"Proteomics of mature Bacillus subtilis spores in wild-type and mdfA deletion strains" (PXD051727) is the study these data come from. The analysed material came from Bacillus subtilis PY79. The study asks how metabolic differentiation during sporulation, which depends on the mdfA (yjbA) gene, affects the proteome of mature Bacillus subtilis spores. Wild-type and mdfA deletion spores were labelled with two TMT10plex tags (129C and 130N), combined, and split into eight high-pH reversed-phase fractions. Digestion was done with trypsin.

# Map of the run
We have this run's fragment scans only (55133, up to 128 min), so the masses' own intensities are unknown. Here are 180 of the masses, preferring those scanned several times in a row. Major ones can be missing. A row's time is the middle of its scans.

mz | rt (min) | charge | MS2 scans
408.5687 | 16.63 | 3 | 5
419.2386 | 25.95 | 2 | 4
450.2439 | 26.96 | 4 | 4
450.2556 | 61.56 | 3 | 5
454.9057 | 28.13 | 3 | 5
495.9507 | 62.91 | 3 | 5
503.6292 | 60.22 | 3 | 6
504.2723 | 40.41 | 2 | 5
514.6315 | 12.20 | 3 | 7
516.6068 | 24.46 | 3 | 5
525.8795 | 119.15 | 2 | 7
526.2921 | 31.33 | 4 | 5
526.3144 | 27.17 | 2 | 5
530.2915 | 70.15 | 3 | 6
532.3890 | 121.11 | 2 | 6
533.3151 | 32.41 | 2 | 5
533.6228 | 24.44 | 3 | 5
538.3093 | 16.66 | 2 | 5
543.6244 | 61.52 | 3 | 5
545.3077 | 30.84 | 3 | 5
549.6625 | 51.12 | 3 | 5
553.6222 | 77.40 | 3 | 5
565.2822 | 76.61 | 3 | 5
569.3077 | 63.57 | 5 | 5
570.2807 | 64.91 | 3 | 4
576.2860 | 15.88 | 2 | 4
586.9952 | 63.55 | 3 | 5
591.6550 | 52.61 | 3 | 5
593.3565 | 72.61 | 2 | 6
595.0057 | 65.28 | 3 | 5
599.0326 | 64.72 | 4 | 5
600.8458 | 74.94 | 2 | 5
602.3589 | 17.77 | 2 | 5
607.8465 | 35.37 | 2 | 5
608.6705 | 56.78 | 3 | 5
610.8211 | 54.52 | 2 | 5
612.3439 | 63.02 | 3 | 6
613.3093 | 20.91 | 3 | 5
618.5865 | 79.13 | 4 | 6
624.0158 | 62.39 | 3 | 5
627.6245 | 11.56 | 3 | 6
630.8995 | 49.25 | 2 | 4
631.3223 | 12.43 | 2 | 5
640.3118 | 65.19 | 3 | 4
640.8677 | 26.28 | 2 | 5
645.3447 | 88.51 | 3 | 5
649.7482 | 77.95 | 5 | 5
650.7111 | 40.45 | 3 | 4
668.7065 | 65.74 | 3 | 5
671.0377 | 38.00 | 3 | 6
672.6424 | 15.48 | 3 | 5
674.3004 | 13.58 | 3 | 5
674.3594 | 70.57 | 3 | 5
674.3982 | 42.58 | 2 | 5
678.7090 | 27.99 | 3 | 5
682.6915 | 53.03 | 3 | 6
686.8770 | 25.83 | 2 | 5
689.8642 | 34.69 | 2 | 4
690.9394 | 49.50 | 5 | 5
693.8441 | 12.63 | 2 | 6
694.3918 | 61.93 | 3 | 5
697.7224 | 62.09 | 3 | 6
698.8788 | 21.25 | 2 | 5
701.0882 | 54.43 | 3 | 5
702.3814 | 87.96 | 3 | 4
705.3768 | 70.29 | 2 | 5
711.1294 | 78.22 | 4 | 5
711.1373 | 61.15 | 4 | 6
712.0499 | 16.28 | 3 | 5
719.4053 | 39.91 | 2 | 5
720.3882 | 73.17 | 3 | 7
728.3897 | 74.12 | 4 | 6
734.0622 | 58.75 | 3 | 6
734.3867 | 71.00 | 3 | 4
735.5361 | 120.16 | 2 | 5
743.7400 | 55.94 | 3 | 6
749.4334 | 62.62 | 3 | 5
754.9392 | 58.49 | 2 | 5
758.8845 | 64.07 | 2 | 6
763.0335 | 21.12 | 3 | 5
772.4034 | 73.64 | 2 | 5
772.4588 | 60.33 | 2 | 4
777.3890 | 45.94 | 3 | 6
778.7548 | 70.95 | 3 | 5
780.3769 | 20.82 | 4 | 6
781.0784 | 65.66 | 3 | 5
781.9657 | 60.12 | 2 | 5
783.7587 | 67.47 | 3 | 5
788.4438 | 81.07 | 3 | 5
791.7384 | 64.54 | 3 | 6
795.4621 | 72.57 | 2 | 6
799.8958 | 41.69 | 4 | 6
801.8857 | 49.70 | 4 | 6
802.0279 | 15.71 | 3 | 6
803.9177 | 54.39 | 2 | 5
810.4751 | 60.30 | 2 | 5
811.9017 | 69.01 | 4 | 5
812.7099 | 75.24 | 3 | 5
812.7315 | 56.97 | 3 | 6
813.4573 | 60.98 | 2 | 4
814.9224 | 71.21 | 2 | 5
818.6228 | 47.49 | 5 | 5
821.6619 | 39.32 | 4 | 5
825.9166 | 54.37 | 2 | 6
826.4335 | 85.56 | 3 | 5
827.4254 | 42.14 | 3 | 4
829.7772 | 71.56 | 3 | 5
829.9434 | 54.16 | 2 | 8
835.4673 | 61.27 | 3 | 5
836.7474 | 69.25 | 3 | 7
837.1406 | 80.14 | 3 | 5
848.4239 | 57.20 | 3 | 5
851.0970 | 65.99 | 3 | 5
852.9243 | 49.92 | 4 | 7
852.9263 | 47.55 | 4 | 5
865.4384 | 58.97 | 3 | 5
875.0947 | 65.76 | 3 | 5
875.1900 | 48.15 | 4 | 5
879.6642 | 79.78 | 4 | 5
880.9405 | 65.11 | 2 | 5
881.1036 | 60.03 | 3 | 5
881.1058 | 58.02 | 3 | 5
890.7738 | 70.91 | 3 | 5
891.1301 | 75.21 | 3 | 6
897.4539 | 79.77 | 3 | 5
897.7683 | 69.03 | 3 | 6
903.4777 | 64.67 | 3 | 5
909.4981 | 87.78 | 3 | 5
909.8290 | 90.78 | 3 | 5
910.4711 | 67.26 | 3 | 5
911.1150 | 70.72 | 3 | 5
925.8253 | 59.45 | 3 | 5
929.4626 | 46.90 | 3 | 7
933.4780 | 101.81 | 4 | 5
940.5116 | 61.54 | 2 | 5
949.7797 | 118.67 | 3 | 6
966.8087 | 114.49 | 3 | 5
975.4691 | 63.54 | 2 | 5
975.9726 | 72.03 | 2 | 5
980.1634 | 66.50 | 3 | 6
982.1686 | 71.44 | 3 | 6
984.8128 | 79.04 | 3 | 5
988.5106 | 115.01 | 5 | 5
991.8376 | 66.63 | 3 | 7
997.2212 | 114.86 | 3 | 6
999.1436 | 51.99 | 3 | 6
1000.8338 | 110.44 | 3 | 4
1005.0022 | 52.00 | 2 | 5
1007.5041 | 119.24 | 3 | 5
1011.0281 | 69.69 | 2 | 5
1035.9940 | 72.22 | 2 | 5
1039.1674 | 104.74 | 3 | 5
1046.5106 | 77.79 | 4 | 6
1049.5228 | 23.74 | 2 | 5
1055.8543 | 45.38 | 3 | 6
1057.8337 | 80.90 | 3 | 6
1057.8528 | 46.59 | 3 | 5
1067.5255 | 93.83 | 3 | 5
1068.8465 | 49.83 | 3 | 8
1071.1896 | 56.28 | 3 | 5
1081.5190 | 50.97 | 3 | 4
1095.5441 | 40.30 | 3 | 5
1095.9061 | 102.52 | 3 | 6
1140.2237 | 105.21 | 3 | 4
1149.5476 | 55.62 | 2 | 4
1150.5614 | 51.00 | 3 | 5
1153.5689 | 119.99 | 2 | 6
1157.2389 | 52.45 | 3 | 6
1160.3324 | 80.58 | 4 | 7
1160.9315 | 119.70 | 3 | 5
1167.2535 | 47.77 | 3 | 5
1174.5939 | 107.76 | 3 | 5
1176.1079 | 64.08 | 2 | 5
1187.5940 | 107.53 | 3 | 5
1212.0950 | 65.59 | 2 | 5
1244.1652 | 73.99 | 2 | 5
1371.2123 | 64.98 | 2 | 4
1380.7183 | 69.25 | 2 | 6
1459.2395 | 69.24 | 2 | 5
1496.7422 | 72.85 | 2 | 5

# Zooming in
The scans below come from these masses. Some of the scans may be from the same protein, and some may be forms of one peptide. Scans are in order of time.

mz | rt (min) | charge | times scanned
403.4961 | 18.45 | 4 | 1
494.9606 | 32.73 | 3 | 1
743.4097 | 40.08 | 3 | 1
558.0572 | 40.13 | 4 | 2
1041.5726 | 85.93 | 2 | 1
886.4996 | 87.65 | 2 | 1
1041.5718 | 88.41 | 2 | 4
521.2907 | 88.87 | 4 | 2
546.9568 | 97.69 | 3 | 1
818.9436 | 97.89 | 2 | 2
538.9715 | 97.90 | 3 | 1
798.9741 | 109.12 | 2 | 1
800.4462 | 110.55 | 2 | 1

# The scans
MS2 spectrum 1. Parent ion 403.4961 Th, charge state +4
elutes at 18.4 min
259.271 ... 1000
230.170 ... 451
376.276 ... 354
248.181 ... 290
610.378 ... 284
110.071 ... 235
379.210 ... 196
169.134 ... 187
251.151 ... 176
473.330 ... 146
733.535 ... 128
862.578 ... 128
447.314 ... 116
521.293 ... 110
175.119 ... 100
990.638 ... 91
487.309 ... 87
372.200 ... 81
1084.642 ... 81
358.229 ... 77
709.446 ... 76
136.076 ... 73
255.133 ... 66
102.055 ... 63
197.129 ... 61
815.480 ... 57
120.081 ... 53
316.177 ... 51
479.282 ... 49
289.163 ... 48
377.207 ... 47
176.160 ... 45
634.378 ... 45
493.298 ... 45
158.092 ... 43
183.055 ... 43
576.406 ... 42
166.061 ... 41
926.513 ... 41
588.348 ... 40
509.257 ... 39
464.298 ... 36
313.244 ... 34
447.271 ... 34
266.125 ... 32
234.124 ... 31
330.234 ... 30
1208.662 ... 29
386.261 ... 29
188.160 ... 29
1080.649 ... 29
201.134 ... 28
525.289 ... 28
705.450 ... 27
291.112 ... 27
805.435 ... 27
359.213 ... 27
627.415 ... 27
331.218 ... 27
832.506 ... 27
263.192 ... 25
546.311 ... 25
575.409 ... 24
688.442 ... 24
Peaks accounted for: y1 (376.28), y2 (733.54), y3 (862.58), y4 (990.64), b2 (251.15), b3 (379.21), y4-NH3²⁺ (487.31), imm(E) (102.06), imm(H) (110.07), whole tag (230.17)
Candidate: IHQIEQEK[TMT6plex]K[TMT6plex]
Confidence: secure
From: Uncharacterized protein YsxE (ysxE, P37964)

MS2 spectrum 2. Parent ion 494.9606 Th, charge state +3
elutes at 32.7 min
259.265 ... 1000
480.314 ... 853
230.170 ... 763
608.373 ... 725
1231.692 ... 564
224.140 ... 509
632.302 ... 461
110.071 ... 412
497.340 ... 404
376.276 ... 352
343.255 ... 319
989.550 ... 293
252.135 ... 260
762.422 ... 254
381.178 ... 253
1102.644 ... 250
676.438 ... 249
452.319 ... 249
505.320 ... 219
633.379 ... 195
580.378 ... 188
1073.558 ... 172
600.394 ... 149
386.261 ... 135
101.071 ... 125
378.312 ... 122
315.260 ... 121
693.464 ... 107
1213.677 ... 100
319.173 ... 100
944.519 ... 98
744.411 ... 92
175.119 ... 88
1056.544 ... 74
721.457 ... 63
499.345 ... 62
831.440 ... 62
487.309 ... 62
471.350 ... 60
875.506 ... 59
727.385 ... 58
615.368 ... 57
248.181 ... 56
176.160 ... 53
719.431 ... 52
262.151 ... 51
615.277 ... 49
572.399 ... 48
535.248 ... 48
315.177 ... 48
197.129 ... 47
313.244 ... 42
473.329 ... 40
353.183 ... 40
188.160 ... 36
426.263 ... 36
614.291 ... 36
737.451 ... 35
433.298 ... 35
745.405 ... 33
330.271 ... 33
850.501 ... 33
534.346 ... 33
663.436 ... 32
Peaks accounted for: y1 (376.28), y2 (505.32), y3 (633.38), y4 (762.42), y5 (875.51), b1 (343.26), b2 (480.31), b3 (608.37), b4 (721.46), b5 (850.50), y2-H2O (487.31), y3-H2O (615.37), y4-H2O (744.41), a1 (315.26), a2 (452.32), a3 (580.38), a4 (693.46), imm(Q) (101.07), imm(H) (110.07), whole tag (230.17)
Candidate: [TMT6plex]-IHQIEQEK[TMT6plex]
Confidence: secure
From: Uncharacterized protein YsxE (ysxE, P37964)

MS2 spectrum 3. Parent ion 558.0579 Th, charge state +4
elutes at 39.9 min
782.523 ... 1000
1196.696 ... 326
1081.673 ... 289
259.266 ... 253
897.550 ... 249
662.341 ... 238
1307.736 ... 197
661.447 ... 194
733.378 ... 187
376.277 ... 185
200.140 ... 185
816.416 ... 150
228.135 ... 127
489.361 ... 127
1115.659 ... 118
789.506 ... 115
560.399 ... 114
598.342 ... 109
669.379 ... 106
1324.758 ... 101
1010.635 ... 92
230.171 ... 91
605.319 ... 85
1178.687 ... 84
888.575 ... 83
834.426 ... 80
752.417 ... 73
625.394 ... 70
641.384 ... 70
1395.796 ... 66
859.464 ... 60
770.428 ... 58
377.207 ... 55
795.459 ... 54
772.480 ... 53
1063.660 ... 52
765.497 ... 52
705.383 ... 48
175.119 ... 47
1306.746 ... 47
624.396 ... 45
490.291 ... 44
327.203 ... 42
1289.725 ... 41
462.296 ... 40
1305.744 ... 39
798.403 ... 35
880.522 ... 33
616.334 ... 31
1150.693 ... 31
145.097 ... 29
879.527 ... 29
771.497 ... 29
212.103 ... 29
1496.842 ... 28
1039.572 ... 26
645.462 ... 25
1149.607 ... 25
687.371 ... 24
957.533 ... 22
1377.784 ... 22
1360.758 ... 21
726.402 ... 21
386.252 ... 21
Peaks accounted for: y1 (175.12), y3 (645.46), y4 (782.52), y5 (897.55), y6 (1010.64), y7 (1081.67), y8 (1196.70), y9 (1324.76), y10 (1395.80), y11 (1496.84), b1 (377.21), b2 (490.29), b3 (605.32), b4 (662.34), b5 (733.38), b6 (834.43), y4-NH3 (765.50), y5-NH3 (880.52), y9-NH3 (1307.74), b4-CH4SO (598.34), b5-CH4SO (669.38), b6-CH4SO (770.43), b6-H2O (816.42), a2 (462.30), a5 (705.38), whole tag (230.17)
Candidate: [TMT6plex]-M[Oxidation]IDGATAQN[Deamidated]ALN[Deamidated]HIK[TMT6plex]R
Confidence: probable
From: Dihydrolipoyllysine-residue acetyltransferase component of pyruvate dehydrogenase complex (pdhC, P21883)

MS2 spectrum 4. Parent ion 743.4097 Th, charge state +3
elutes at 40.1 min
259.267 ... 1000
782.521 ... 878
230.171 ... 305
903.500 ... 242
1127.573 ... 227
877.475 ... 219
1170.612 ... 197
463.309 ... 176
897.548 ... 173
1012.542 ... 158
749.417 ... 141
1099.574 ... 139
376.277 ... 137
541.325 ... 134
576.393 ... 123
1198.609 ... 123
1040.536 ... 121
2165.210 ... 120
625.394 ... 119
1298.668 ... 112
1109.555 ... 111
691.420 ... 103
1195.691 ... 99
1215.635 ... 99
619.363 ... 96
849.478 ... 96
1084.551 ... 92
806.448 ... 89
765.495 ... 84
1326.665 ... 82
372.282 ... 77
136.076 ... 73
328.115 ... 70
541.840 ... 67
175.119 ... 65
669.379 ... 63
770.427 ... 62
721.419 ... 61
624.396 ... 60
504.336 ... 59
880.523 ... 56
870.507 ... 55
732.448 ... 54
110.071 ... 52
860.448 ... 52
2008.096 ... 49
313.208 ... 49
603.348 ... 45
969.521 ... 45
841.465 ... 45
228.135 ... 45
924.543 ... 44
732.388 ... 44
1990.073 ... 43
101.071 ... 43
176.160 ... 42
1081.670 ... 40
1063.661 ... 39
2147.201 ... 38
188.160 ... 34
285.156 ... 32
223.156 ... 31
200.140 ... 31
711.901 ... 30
Relative to scan 3, this peptide measures about 1.00 Da lighter. Recurring here: scan 3's y1, y4, y5 and y7.
Peaks accounted for: y1 (175.12), y4 (782.52), y5 (897.55), y7 (1081.67), y4-NH3 (765.50), y5-NH3 (880.52), b5-CH4SO (669.38), b6-CH4SO (770.43), b7-CH4SO (841.47), b8-CH4SO (969.52), imm(Q) (101.07), imm(H) (110.07), whole tag (230.17)
Candidate: [TMT6plex]-M[Oxidation]IDGATAQNALN[Deamidated]HIK[TMT6plex]R
Confidence: favoured
From: Dihydrolipoyllysine-residue acetyltransferase component of pyruvate dehydrogenase complex (pdhC, P21883), if the peptide is right

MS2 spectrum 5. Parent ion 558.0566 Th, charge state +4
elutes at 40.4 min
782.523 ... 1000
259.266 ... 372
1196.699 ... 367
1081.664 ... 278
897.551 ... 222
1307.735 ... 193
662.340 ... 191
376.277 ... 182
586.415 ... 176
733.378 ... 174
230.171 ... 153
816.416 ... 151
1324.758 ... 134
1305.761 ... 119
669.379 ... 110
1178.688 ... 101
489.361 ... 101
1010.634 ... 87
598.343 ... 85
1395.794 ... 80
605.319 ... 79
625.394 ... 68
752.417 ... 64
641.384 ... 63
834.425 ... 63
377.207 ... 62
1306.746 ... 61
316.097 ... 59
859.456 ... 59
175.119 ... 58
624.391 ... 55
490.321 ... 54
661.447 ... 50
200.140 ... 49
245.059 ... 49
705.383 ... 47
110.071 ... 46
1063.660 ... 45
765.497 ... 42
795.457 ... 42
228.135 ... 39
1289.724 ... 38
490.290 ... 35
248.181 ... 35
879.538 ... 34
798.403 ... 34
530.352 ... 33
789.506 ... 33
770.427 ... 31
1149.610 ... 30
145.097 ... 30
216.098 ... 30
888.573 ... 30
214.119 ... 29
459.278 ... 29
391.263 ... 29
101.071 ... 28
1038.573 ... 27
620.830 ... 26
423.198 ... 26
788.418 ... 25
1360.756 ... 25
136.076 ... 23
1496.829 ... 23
Same precursor as scan 3. The peaks in common include that scan's y1, y4, y5, y6, y7, y8, y9 and y10.
Peaks accounted for: y1 (175.12), y4 (782.52), y5 (897.55), y6 (1010.63), y7 (1081.66), y8 (1196.70), y9 (1324.76), y10 (1395.79), b1 (377.21), b2 (490.29), b3 (605.32), b4 (662.34), b5 (733.38), b6 (834.43), y4-NH3 (765.50), y9-NH3 (1307.74), b4-CH4SO (598.34), b5-CH4SO (669.38), b6-CH4SO (770.43), b6-H2O (816.42), a5 (705.38), imm(Q) (101.07), imm(H) (110.07), whole tag (230.17)
Candidate: [TMT6plex]-M[Oxidation]IDGATAQN[Deamidated]ALN[Deamidated]HIK[TMT6plex]R
Confidence: probable
From: Dihydrolipoyllysine-residue acetyltransferase component of pyruvate dehydrogenase complex (pdhC, P21883)

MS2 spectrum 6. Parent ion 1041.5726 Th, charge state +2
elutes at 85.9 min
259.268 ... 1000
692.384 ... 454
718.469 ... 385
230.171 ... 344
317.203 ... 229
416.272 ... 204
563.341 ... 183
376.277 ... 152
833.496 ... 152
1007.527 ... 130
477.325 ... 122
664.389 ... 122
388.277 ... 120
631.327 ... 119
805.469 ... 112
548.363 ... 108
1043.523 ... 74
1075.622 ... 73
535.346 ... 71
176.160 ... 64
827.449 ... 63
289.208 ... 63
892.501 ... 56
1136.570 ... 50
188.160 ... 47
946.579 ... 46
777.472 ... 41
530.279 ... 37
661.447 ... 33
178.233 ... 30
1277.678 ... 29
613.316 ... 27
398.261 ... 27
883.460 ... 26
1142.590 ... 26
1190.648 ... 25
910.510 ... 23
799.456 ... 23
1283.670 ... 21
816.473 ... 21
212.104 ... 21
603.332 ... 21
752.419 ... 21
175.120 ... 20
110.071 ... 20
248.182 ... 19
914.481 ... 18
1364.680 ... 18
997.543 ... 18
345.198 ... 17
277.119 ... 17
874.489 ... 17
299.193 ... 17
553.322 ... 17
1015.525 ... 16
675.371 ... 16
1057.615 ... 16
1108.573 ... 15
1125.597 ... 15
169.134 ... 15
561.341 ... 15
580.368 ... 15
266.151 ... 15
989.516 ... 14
Peaks accounted for: y1 (376.28), y2 (477.33), y3 (548.36), y4 (661.45), y5 (718.47), y6 (833.50), y7 (946.58), y8 (1075.62), y9 (1190.65), y10 (1277.68), b1 (317.20), b2 (416.27), b3 (563.34), b4 (692.38), b5 (805.47), b6 (892.50), b7 (1007.53), b8 (1136.57), b10 (1364.68), y6-NH3 (816.47), y8-H2O (1057.62), b2-H2O (398.26), b6-H2O (874.49), b7-H2O (989.52), a1 (289.21), a2 (388.28), a3 (535.35), a4 (664.39), a5 (777.47), a8 (1108.57), internal FE (277.12), whole tag (230.17)
Candidate: [TMT6plex]-SVFEISDEIN[Deamidated]GLATK[TMT6plex]
Confidence: secure
From: Dihydrolipoyllysine-residue acetyltransferase component of pyruvate dehydrogenase complex (pdhC, P21883)

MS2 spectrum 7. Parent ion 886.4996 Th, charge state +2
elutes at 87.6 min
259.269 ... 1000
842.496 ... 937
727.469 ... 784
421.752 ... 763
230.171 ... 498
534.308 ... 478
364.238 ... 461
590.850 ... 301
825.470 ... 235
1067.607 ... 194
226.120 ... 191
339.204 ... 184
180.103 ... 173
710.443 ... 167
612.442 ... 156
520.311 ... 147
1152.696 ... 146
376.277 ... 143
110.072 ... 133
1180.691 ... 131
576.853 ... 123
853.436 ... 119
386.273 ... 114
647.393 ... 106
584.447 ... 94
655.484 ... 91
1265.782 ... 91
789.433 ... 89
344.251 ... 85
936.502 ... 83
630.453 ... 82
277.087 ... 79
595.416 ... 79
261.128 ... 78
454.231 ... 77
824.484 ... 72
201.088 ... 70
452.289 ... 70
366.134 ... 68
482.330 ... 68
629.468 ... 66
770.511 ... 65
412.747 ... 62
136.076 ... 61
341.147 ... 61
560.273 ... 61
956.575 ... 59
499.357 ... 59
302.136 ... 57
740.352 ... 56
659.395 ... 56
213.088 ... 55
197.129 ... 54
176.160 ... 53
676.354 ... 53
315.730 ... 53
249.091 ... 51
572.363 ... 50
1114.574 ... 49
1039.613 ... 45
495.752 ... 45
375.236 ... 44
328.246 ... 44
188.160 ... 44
Peaks accounted for: y3 (366.13), b1 (386.27), b2 (499.36), b3 (612.44), b4 (727.47), b5 (842.50), b7 (1067.61), b7²⁺ (534.31), b8 (1180.69), b8²⁺ (590.85), b9²⁺ (647.39), y2-H2O (201.09), y3-CH4SO (302.14), b2-NH3 (482.33), b3-NH3 (595.42), b4-NH3 (710.44), b5-H2O (824.48), b5-NH3 (825.47), a3 (584.45), a7 (1039.61), a8 (1152.70), internal DP (213.09), internal PQ (226.12), internal M[Oxidation]E-CO (249.09), internal LM[Oxidation] (261.13), internal M[Oxidation]E (277.09), internal PQL (339.20), internal DPQ (341.15), internal PQLI (452.29), internal DPQL (454.23), whole tag (230.17)
Candidate: [TMT6plex]-RLLN[Deamidated]DPQLILM[Oxidation]EA
Confidence: secure
From: Dihydrolipoyllysine-residue acetyltransferase component of pyruvate dehydrogenase complex (pdhC, P21883)

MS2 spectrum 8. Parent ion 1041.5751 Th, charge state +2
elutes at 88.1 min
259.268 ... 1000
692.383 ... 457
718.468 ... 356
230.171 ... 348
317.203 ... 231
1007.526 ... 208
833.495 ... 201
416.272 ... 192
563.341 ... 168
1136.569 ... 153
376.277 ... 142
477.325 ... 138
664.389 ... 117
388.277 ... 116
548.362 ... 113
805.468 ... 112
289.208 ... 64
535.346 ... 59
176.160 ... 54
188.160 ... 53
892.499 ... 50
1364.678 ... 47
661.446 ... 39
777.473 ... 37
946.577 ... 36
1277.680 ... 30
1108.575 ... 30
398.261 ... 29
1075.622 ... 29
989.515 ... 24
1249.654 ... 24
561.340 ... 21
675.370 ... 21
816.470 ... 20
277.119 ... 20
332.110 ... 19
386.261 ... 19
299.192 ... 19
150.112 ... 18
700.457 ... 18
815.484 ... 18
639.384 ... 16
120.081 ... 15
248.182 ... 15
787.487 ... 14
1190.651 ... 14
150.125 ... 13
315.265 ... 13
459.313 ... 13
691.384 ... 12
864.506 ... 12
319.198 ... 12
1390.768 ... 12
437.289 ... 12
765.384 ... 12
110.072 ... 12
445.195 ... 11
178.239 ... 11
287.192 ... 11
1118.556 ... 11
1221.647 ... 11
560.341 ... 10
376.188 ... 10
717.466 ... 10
Same precursor as scan 6, but 2 min later. Recurring here: that scan's y3, y4, y5, y6, y7, y8, y9 and y10.
Peaks accounted for: y1 (376.28), y2 (477.33), y3 (548.36), y4 (661.45), y5 (718.47), y6 (833.50), y7 (946.58), y8 (1075.62), y9 (1190.65), y10 (1277.68), y11 (1390.77), b1 (317.20), b2 (416.27), b3 (563.34), b4 (692.38), b5 (805.47), b6 (892.50), b7 (1007.53), b8 (1136.57), b9 (1249.65), b10 (1364.68), y2-H2O (459.31), y5-H2O (700.46), y6-H2O (815.48), y6-NH3 (816.47), b2-H2O (398.26), b7-H2O (989.52), b8-H2O (1118.56), a1 (289.21), a2 (388.28), a3 (535.35), a4 (664.39), a5 (777.47), a6 (864.51), a8 (1108.58), internal FE (277.12), internal SDE (332.11), internal VFE (376.19), internal EISD (445.20), imm(F) (120.08), whole tag (230.17)
Candidate: [TMT6plex]-SVFEISDEIN[Deamidated]GLATK[TMT6plex]
Confidence: secure
From: Dihydrolipoyllysine-residue acetyltransferase component of pyruvate dehydrogenase complex (pdhC, P21883)

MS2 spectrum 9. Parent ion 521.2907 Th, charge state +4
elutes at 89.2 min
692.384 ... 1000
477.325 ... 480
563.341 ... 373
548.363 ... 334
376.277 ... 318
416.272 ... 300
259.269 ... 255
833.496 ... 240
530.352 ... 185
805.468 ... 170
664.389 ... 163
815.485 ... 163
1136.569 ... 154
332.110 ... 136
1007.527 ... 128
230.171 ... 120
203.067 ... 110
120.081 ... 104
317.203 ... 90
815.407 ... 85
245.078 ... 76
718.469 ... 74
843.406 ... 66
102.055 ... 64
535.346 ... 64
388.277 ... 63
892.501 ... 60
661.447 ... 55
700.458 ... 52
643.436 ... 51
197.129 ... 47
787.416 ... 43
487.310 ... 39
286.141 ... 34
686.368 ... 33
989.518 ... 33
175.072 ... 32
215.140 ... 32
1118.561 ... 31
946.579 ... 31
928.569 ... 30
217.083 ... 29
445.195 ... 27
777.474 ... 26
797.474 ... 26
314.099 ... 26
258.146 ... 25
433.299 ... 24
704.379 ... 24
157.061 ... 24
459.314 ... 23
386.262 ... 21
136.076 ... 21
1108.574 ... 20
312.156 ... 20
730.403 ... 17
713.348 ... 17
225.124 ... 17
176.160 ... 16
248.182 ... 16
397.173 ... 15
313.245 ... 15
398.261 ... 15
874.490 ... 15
The same neutral mass as scan 8, at another charge. The peaks in common include that scan's b8, y1, y2, y3, y4, y5, y6 and y7.
Peaks accounted for: y1 (376.28), y2 (477.33), y3 (548.36), y4 (661.45), y5 (718.47), y6 (833.50), y7 (946.58), b1 (317.20), b2 (416.27), b3 (563.34), b4 (692.38), b5 (805.47), b6 (892.50), b7 (1007.53), b8 (1136.57), y2-H2O (459.31), y3-H2O (530.35), y4-H2O (643.44), y5-H2O (700.46), y6-H2O (815.49), y7-H2O (928.57), b2-H2O (398.26), b6-H2O (874.49), b7-H2O (989.52), b8-H2O (1118.56), a2 (388.28), a3 (535.35), a4 (664.39), a5 (777.47), a8 (1108.57), internal SD-CO (175.07), internal SD (203.07), internal DE-CO (217.08), internal DE (245.08), internal IN[Deamidated]G (286.14), internal SDE-H2O (314.10), internal SDE (332.11), internal EISD (445.20), imm(E) (102.06), imm(F) (120.08), whole tag (230.17)
Candidate: [TMT6plex]-SVFEISDEIN[Deamidated]GLATK[TMT6plex]
Confidence: secure
From: Dihydrolipoyllysine-residue acetyltransferase component of pyruvate dehydrogenase complex (pdhC, P21883)

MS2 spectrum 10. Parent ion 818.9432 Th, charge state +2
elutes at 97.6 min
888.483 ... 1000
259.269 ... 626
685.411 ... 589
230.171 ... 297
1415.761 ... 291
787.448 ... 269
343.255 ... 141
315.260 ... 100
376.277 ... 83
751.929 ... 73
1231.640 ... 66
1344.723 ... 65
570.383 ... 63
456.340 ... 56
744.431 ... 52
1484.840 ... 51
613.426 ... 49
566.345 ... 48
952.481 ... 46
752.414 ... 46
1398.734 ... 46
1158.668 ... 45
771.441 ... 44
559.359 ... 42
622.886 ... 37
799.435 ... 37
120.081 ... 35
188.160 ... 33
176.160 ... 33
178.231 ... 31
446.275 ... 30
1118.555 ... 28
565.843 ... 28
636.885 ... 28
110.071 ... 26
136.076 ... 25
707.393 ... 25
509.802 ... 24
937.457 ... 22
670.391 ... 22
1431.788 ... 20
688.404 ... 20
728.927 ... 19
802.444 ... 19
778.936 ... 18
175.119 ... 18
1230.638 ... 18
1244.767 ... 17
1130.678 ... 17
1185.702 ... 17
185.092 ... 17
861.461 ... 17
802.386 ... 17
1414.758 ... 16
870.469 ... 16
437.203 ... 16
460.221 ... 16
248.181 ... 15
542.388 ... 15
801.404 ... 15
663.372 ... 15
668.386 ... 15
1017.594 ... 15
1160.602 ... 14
Peaks accounted for: b1 (343.26), b2 (456.34), b3 (570.38), b4 (707.39), b8 (1158.67), y11-CH4SO (1230.64), a1 (315.26), a3 (542.39), a8 (1130.68), whole tag (230.17)
Candidate: [TMT6plex]-LLNDPQLILM[Oxidation]EA with a sodium ion in place of a proton (+21.982 Da) (unlocalised)
Confidence: outside chance
From: Dihydrolipoyllysine-residue acetyltransferase component of pyruvate dehydrogenase complex (pdhC, P21883), if the peptide is right

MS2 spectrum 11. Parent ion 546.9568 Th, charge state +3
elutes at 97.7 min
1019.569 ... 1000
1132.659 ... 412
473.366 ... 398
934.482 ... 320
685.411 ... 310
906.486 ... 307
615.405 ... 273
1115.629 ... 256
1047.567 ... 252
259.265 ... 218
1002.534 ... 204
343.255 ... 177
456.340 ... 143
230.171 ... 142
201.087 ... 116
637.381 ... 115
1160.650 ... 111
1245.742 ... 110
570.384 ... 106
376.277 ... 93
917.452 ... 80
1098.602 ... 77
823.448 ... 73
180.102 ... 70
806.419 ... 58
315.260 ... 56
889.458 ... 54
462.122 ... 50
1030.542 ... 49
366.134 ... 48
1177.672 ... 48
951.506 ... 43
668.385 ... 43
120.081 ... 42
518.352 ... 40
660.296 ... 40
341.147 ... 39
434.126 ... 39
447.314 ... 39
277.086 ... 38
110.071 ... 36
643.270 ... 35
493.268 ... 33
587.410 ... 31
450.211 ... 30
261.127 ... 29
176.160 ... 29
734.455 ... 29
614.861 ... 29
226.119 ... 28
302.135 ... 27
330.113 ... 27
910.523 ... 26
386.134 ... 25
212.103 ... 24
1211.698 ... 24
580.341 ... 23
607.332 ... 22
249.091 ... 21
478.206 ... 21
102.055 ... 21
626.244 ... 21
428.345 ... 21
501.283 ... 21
Relative to scan 7, the neutral mass is about 133.14 Da lighter. The peaks in common include that scan's y3. Shifted by that mass: that scan's b7 to 934.48 (b6 here), b8 to 1047.57 (b7 here).
Peaks accounted for: y3 (366.13), b1 (343.26), b2 (456.34), b3 (570.38), b5 (806.42), b6 (934.48), b7 (1047.57), b8 (1160.65), y2-H2O (201.09), y3-CH4SO (302.14), b6-NH3 (917.45), b7-NH3 (1030.54), a1 (315.26), a2 (428.35), a6 (906.49), a7 (1019.57), a8 (1132.66), imm(E) (102.06), whole tag (230.17)
Candidate: [TMT6plex]-LLNDPQLILM[Oxidation]EA with an aluminium ion in place of three protons (+23.958 Da); the site is not settled
Confidence: probable
From: Dihydrolipoyllysine-residue acetyltransferase component of pyruvate dehydrogenase complex (pdhC, P21883)

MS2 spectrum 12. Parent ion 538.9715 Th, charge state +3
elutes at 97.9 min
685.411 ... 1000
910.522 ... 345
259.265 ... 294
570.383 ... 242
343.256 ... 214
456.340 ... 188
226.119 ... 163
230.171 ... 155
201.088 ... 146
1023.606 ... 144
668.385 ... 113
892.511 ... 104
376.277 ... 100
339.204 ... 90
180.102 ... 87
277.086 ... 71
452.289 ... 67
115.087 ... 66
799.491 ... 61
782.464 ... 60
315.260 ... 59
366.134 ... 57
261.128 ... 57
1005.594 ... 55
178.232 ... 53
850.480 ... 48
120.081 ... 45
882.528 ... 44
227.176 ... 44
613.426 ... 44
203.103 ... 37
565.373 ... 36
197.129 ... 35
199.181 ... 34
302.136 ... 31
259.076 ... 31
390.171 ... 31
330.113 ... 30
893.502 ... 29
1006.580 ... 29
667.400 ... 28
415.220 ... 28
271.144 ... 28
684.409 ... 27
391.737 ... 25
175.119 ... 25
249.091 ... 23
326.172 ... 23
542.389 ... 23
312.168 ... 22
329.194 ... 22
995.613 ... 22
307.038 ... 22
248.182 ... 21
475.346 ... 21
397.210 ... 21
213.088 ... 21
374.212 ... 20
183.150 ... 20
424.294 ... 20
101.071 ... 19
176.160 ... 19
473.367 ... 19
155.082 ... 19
Relative to scan 11, this peptide measures about 23.96 Da lighter. Shared peaks include that scan's b1, b2, b3 and y3. Moved by the same mass: that scan's b5 to 782.46, b6 to 910.52, b7 to 1023.61.
Peaks accounted for: y3 (366.13), b1 (343.26), b2 (456.34), b3 (570.38), b4 (685.41), b5 (782.46), b6 (910.52), b7 (1023.61), y2-H2O (201.09), y3-CH4SO (302.14), y4-CH4SO (415.22), b4-H2O (667.40), b4-NH3 (668.39), b6-H2O (892.51), b6-NH3 (893.50), b7-H2O (1005.59), b7-NH3 (1006.58), a1 (315.26), a3 (542.39), a6 (882.53), a7 (995.61), internal LI-CO (199.18), internal DP (213.09), internal PQ (226.12), internal LI (227.18), internal M[Oxidation]E-CO (249.09), internal M[Oxidation]E-H2O (259.08), internal LM[Oxidation] (261.13), internal M[Oxidation]E (277.09), internal PQL (339.20), internal ILM[Oxidation] (374.21), internal LM[Oxidation]E (390.17), internal PQLI (452.29), internal PQLIL (565.37), imm(Q) (101.07), whole tag (230.17)
Candidate: [TMT6plex]-LLNDPQLILM[Oxidation]EA
Confidence: secure
From: Dihydrolipoyllysine-residue acetyltransferase component of pyruvate dehydrogenase complex (pdhC, P21883)

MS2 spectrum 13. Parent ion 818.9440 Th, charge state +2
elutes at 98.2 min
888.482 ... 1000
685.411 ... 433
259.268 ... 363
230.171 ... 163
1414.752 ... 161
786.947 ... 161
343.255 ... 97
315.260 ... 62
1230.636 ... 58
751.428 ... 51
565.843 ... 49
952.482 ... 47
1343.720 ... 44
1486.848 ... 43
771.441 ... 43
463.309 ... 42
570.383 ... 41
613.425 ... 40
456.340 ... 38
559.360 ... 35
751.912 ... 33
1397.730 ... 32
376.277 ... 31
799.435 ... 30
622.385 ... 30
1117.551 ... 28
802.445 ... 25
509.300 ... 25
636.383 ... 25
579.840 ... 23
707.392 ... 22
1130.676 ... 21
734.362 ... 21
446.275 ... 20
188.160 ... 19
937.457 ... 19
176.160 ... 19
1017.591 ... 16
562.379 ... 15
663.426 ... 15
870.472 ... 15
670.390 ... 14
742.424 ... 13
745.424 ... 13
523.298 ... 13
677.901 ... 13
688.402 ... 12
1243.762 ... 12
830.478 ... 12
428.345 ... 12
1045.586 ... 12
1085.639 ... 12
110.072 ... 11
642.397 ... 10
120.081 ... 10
Peaks accounted for: b1 (343.26), b2 (456.34), b3 (570.38), b4 (707.39), b7 (1045.59), y10-CH4SO (1117.55), y11-CH4SO (1230.64), a1 (315.26), a2 (428.35), a7 (1017.59), parent-CH4SO²⁺ (786.95), whole tag (230.17)
Candidate: [TMT6plex]-LLNDPQLILM[Oxidation]EA with a sodium ion in place of a proton (+21.982 Da); the site is not settled
Confidence: uncertain
From: Dihydrolipoyllysine-residue acetyltransferase component of pyruvate dehydrogenase complex (pdhC, P21883), if the peptide is right

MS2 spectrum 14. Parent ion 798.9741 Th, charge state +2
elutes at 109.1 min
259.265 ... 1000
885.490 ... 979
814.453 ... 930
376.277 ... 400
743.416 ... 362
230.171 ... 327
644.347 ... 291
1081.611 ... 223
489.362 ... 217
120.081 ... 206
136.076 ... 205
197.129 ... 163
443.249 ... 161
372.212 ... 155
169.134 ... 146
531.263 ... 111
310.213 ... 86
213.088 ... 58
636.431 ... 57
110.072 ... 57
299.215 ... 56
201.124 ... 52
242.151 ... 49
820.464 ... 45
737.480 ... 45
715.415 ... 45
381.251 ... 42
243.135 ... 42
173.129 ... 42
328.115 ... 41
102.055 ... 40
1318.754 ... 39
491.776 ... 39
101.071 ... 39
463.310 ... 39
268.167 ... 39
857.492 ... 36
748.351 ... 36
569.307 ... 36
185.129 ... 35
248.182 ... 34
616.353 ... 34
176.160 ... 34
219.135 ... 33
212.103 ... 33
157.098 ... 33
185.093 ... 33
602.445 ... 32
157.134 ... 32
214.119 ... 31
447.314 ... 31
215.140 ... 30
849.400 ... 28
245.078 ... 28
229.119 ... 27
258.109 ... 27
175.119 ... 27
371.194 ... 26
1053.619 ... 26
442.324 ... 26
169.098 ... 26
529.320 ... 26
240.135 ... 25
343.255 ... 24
Peaks accounted for: y2 (219.14), b3 (531.26), b4 (644.35), b5 (743.42), b6 (814.45), b7 (885.49), b9 (1081.61), y2-H2O (201.12), a4 (616.35), a7 (857.49), a9 (1053.62), internal AAP (240.14), internal VAA (242.15), internal APV (268.17), internal PVL (310.21), internal APVL (381.25), imm(E) (102.06), whole tag (230.17)
Candidate: [TMT6plex]-DGEIVAAPVLALSL
Confidence: secure
From: Dihydrolipoyllysine-residue acetyltransferase component of pyruvate dehydrogenase complex (pdhC, P21883)

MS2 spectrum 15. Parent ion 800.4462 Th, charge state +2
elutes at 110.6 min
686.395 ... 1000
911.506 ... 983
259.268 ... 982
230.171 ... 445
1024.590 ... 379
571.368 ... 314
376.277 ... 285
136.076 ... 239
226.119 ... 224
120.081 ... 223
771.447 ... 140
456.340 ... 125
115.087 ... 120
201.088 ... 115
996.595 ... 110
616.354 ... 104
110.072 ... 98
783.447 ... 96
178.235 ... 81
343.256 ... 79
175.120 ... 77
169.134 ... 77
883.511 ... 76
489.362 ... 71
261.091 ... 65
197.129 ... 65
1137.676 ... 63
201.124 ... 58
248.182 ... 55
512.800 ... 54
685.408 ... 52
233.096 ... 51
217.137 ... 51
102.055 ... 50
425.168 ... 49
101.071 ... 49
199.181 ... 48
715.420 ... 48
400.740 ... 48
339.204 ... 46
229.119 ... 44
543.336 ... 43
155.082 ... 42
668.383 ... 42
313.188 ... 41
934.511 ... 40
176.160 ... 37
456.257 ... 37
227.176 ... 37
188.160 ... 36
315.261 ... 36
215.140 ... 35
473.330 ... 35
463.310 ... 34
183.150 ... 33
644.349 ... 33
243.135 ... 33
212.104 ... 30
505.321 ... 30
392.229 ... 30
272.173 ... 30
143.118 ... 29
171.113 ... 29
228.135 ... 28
Peaks accounted for: b1 (343.26), b2 (456.34), b3 (571.37), b4 (686.40), b5 (783.45), b6 (911.51), b7 (1024.59), b8 (1137.68), y2-H2O (201.09), b4-H2O (668.38), a1 (315.26), a6 (883.51), a7 (996.60), internal PQL (339.20), imm(Q) (101.07), imm(E) (102.06), whole tag (230.17)
Candidate: [TMT6plex]-LLN[Deamidated]DPQLILMEA
Confidence: secure
From: Dihydrolipoyllysine-residue acetyltransferase component of pyruvate dehydrogenase complex (pdhC, P21883)

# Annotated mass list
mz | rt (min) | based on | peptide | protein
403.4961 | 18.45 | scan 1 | IHQIEQEK[TMT6plex]K[TMT6plex] | ysxE
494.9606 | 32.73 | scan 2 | [TMT6plex]-IHQIEQEK[TMT6plex] | ysxE
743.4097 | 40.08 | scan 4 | [TMT6plex]-M[Oxidation]IDGATAQNALN[Deamidated]HIK[TMT6plex]R (uncertain) | pdhC, if the peptide is right
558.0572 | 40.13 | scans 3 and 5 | [TMT6plex]-M[Oxidation]IDGATAQN[Deamidated]ALN[Deamidated]HIK[TMT6plex]R | pdhC
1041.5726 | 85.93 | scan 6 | [TMT6plex]-SVFEISDEIN[Deamidated]GLATK[TMT6plex] | pdhC
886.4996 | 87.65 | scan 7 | [TMT6plex]-RLLN[Deamidated]DPQLILM[Oxidation]EA | pdhC
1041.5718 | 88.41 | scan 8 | [TMT6plex]-SVFEISDEIN[Deamidated]GLATK[TMT6plex] | pdhC
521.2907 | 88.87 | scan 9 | [TMT6plex]-SVFEISDEIN[Deamidated]GLATK[TMT6plex] | pdhC
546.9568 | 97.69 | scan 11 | [TMT6plex]-LLNDPQLILM[Oxidation]EA with an aluminium ion in place of three protons (+23.958 Da); the site is not settled | pdhC
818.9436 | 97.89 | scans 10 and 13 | [TMT6plex]-LLNDPQLILM[Oxidation]EA with a sodium ion in place of a proton (+21.982 Da); the site is not settled (only a guess) | pdhC, if the peptide is right
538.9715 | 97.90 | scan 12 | [TMT6plex]-LLNDPQLILM[Oxidation]EA | pdhC
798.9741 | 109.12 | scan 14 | [TMT6plex]-DGEIVAAPVLALSL | pdhC
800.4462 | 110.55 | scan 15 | [TMT6plex]-LLN[Deamidated]DPQLILMEA | pdhC

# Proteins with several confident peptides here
- Scans 1 and 2: 2 peptides of Uncharacterized protein YsxE (ysxE, P37964). These scans cover residues 324-332 of its 341 residues.
- Scans 3, 5, 6, 7, 8, 9, 11, 12, 14 and 15: 5 peptides of Dihydrolipoyllysine-residue acetyltransferase component of pyruvate dehydrogenase complex (pdhC, P21883). These scans cover residues 328-342, 396-409 and 415-442 of its 442 residues. Scans 4, 10 and 13 may belong here too.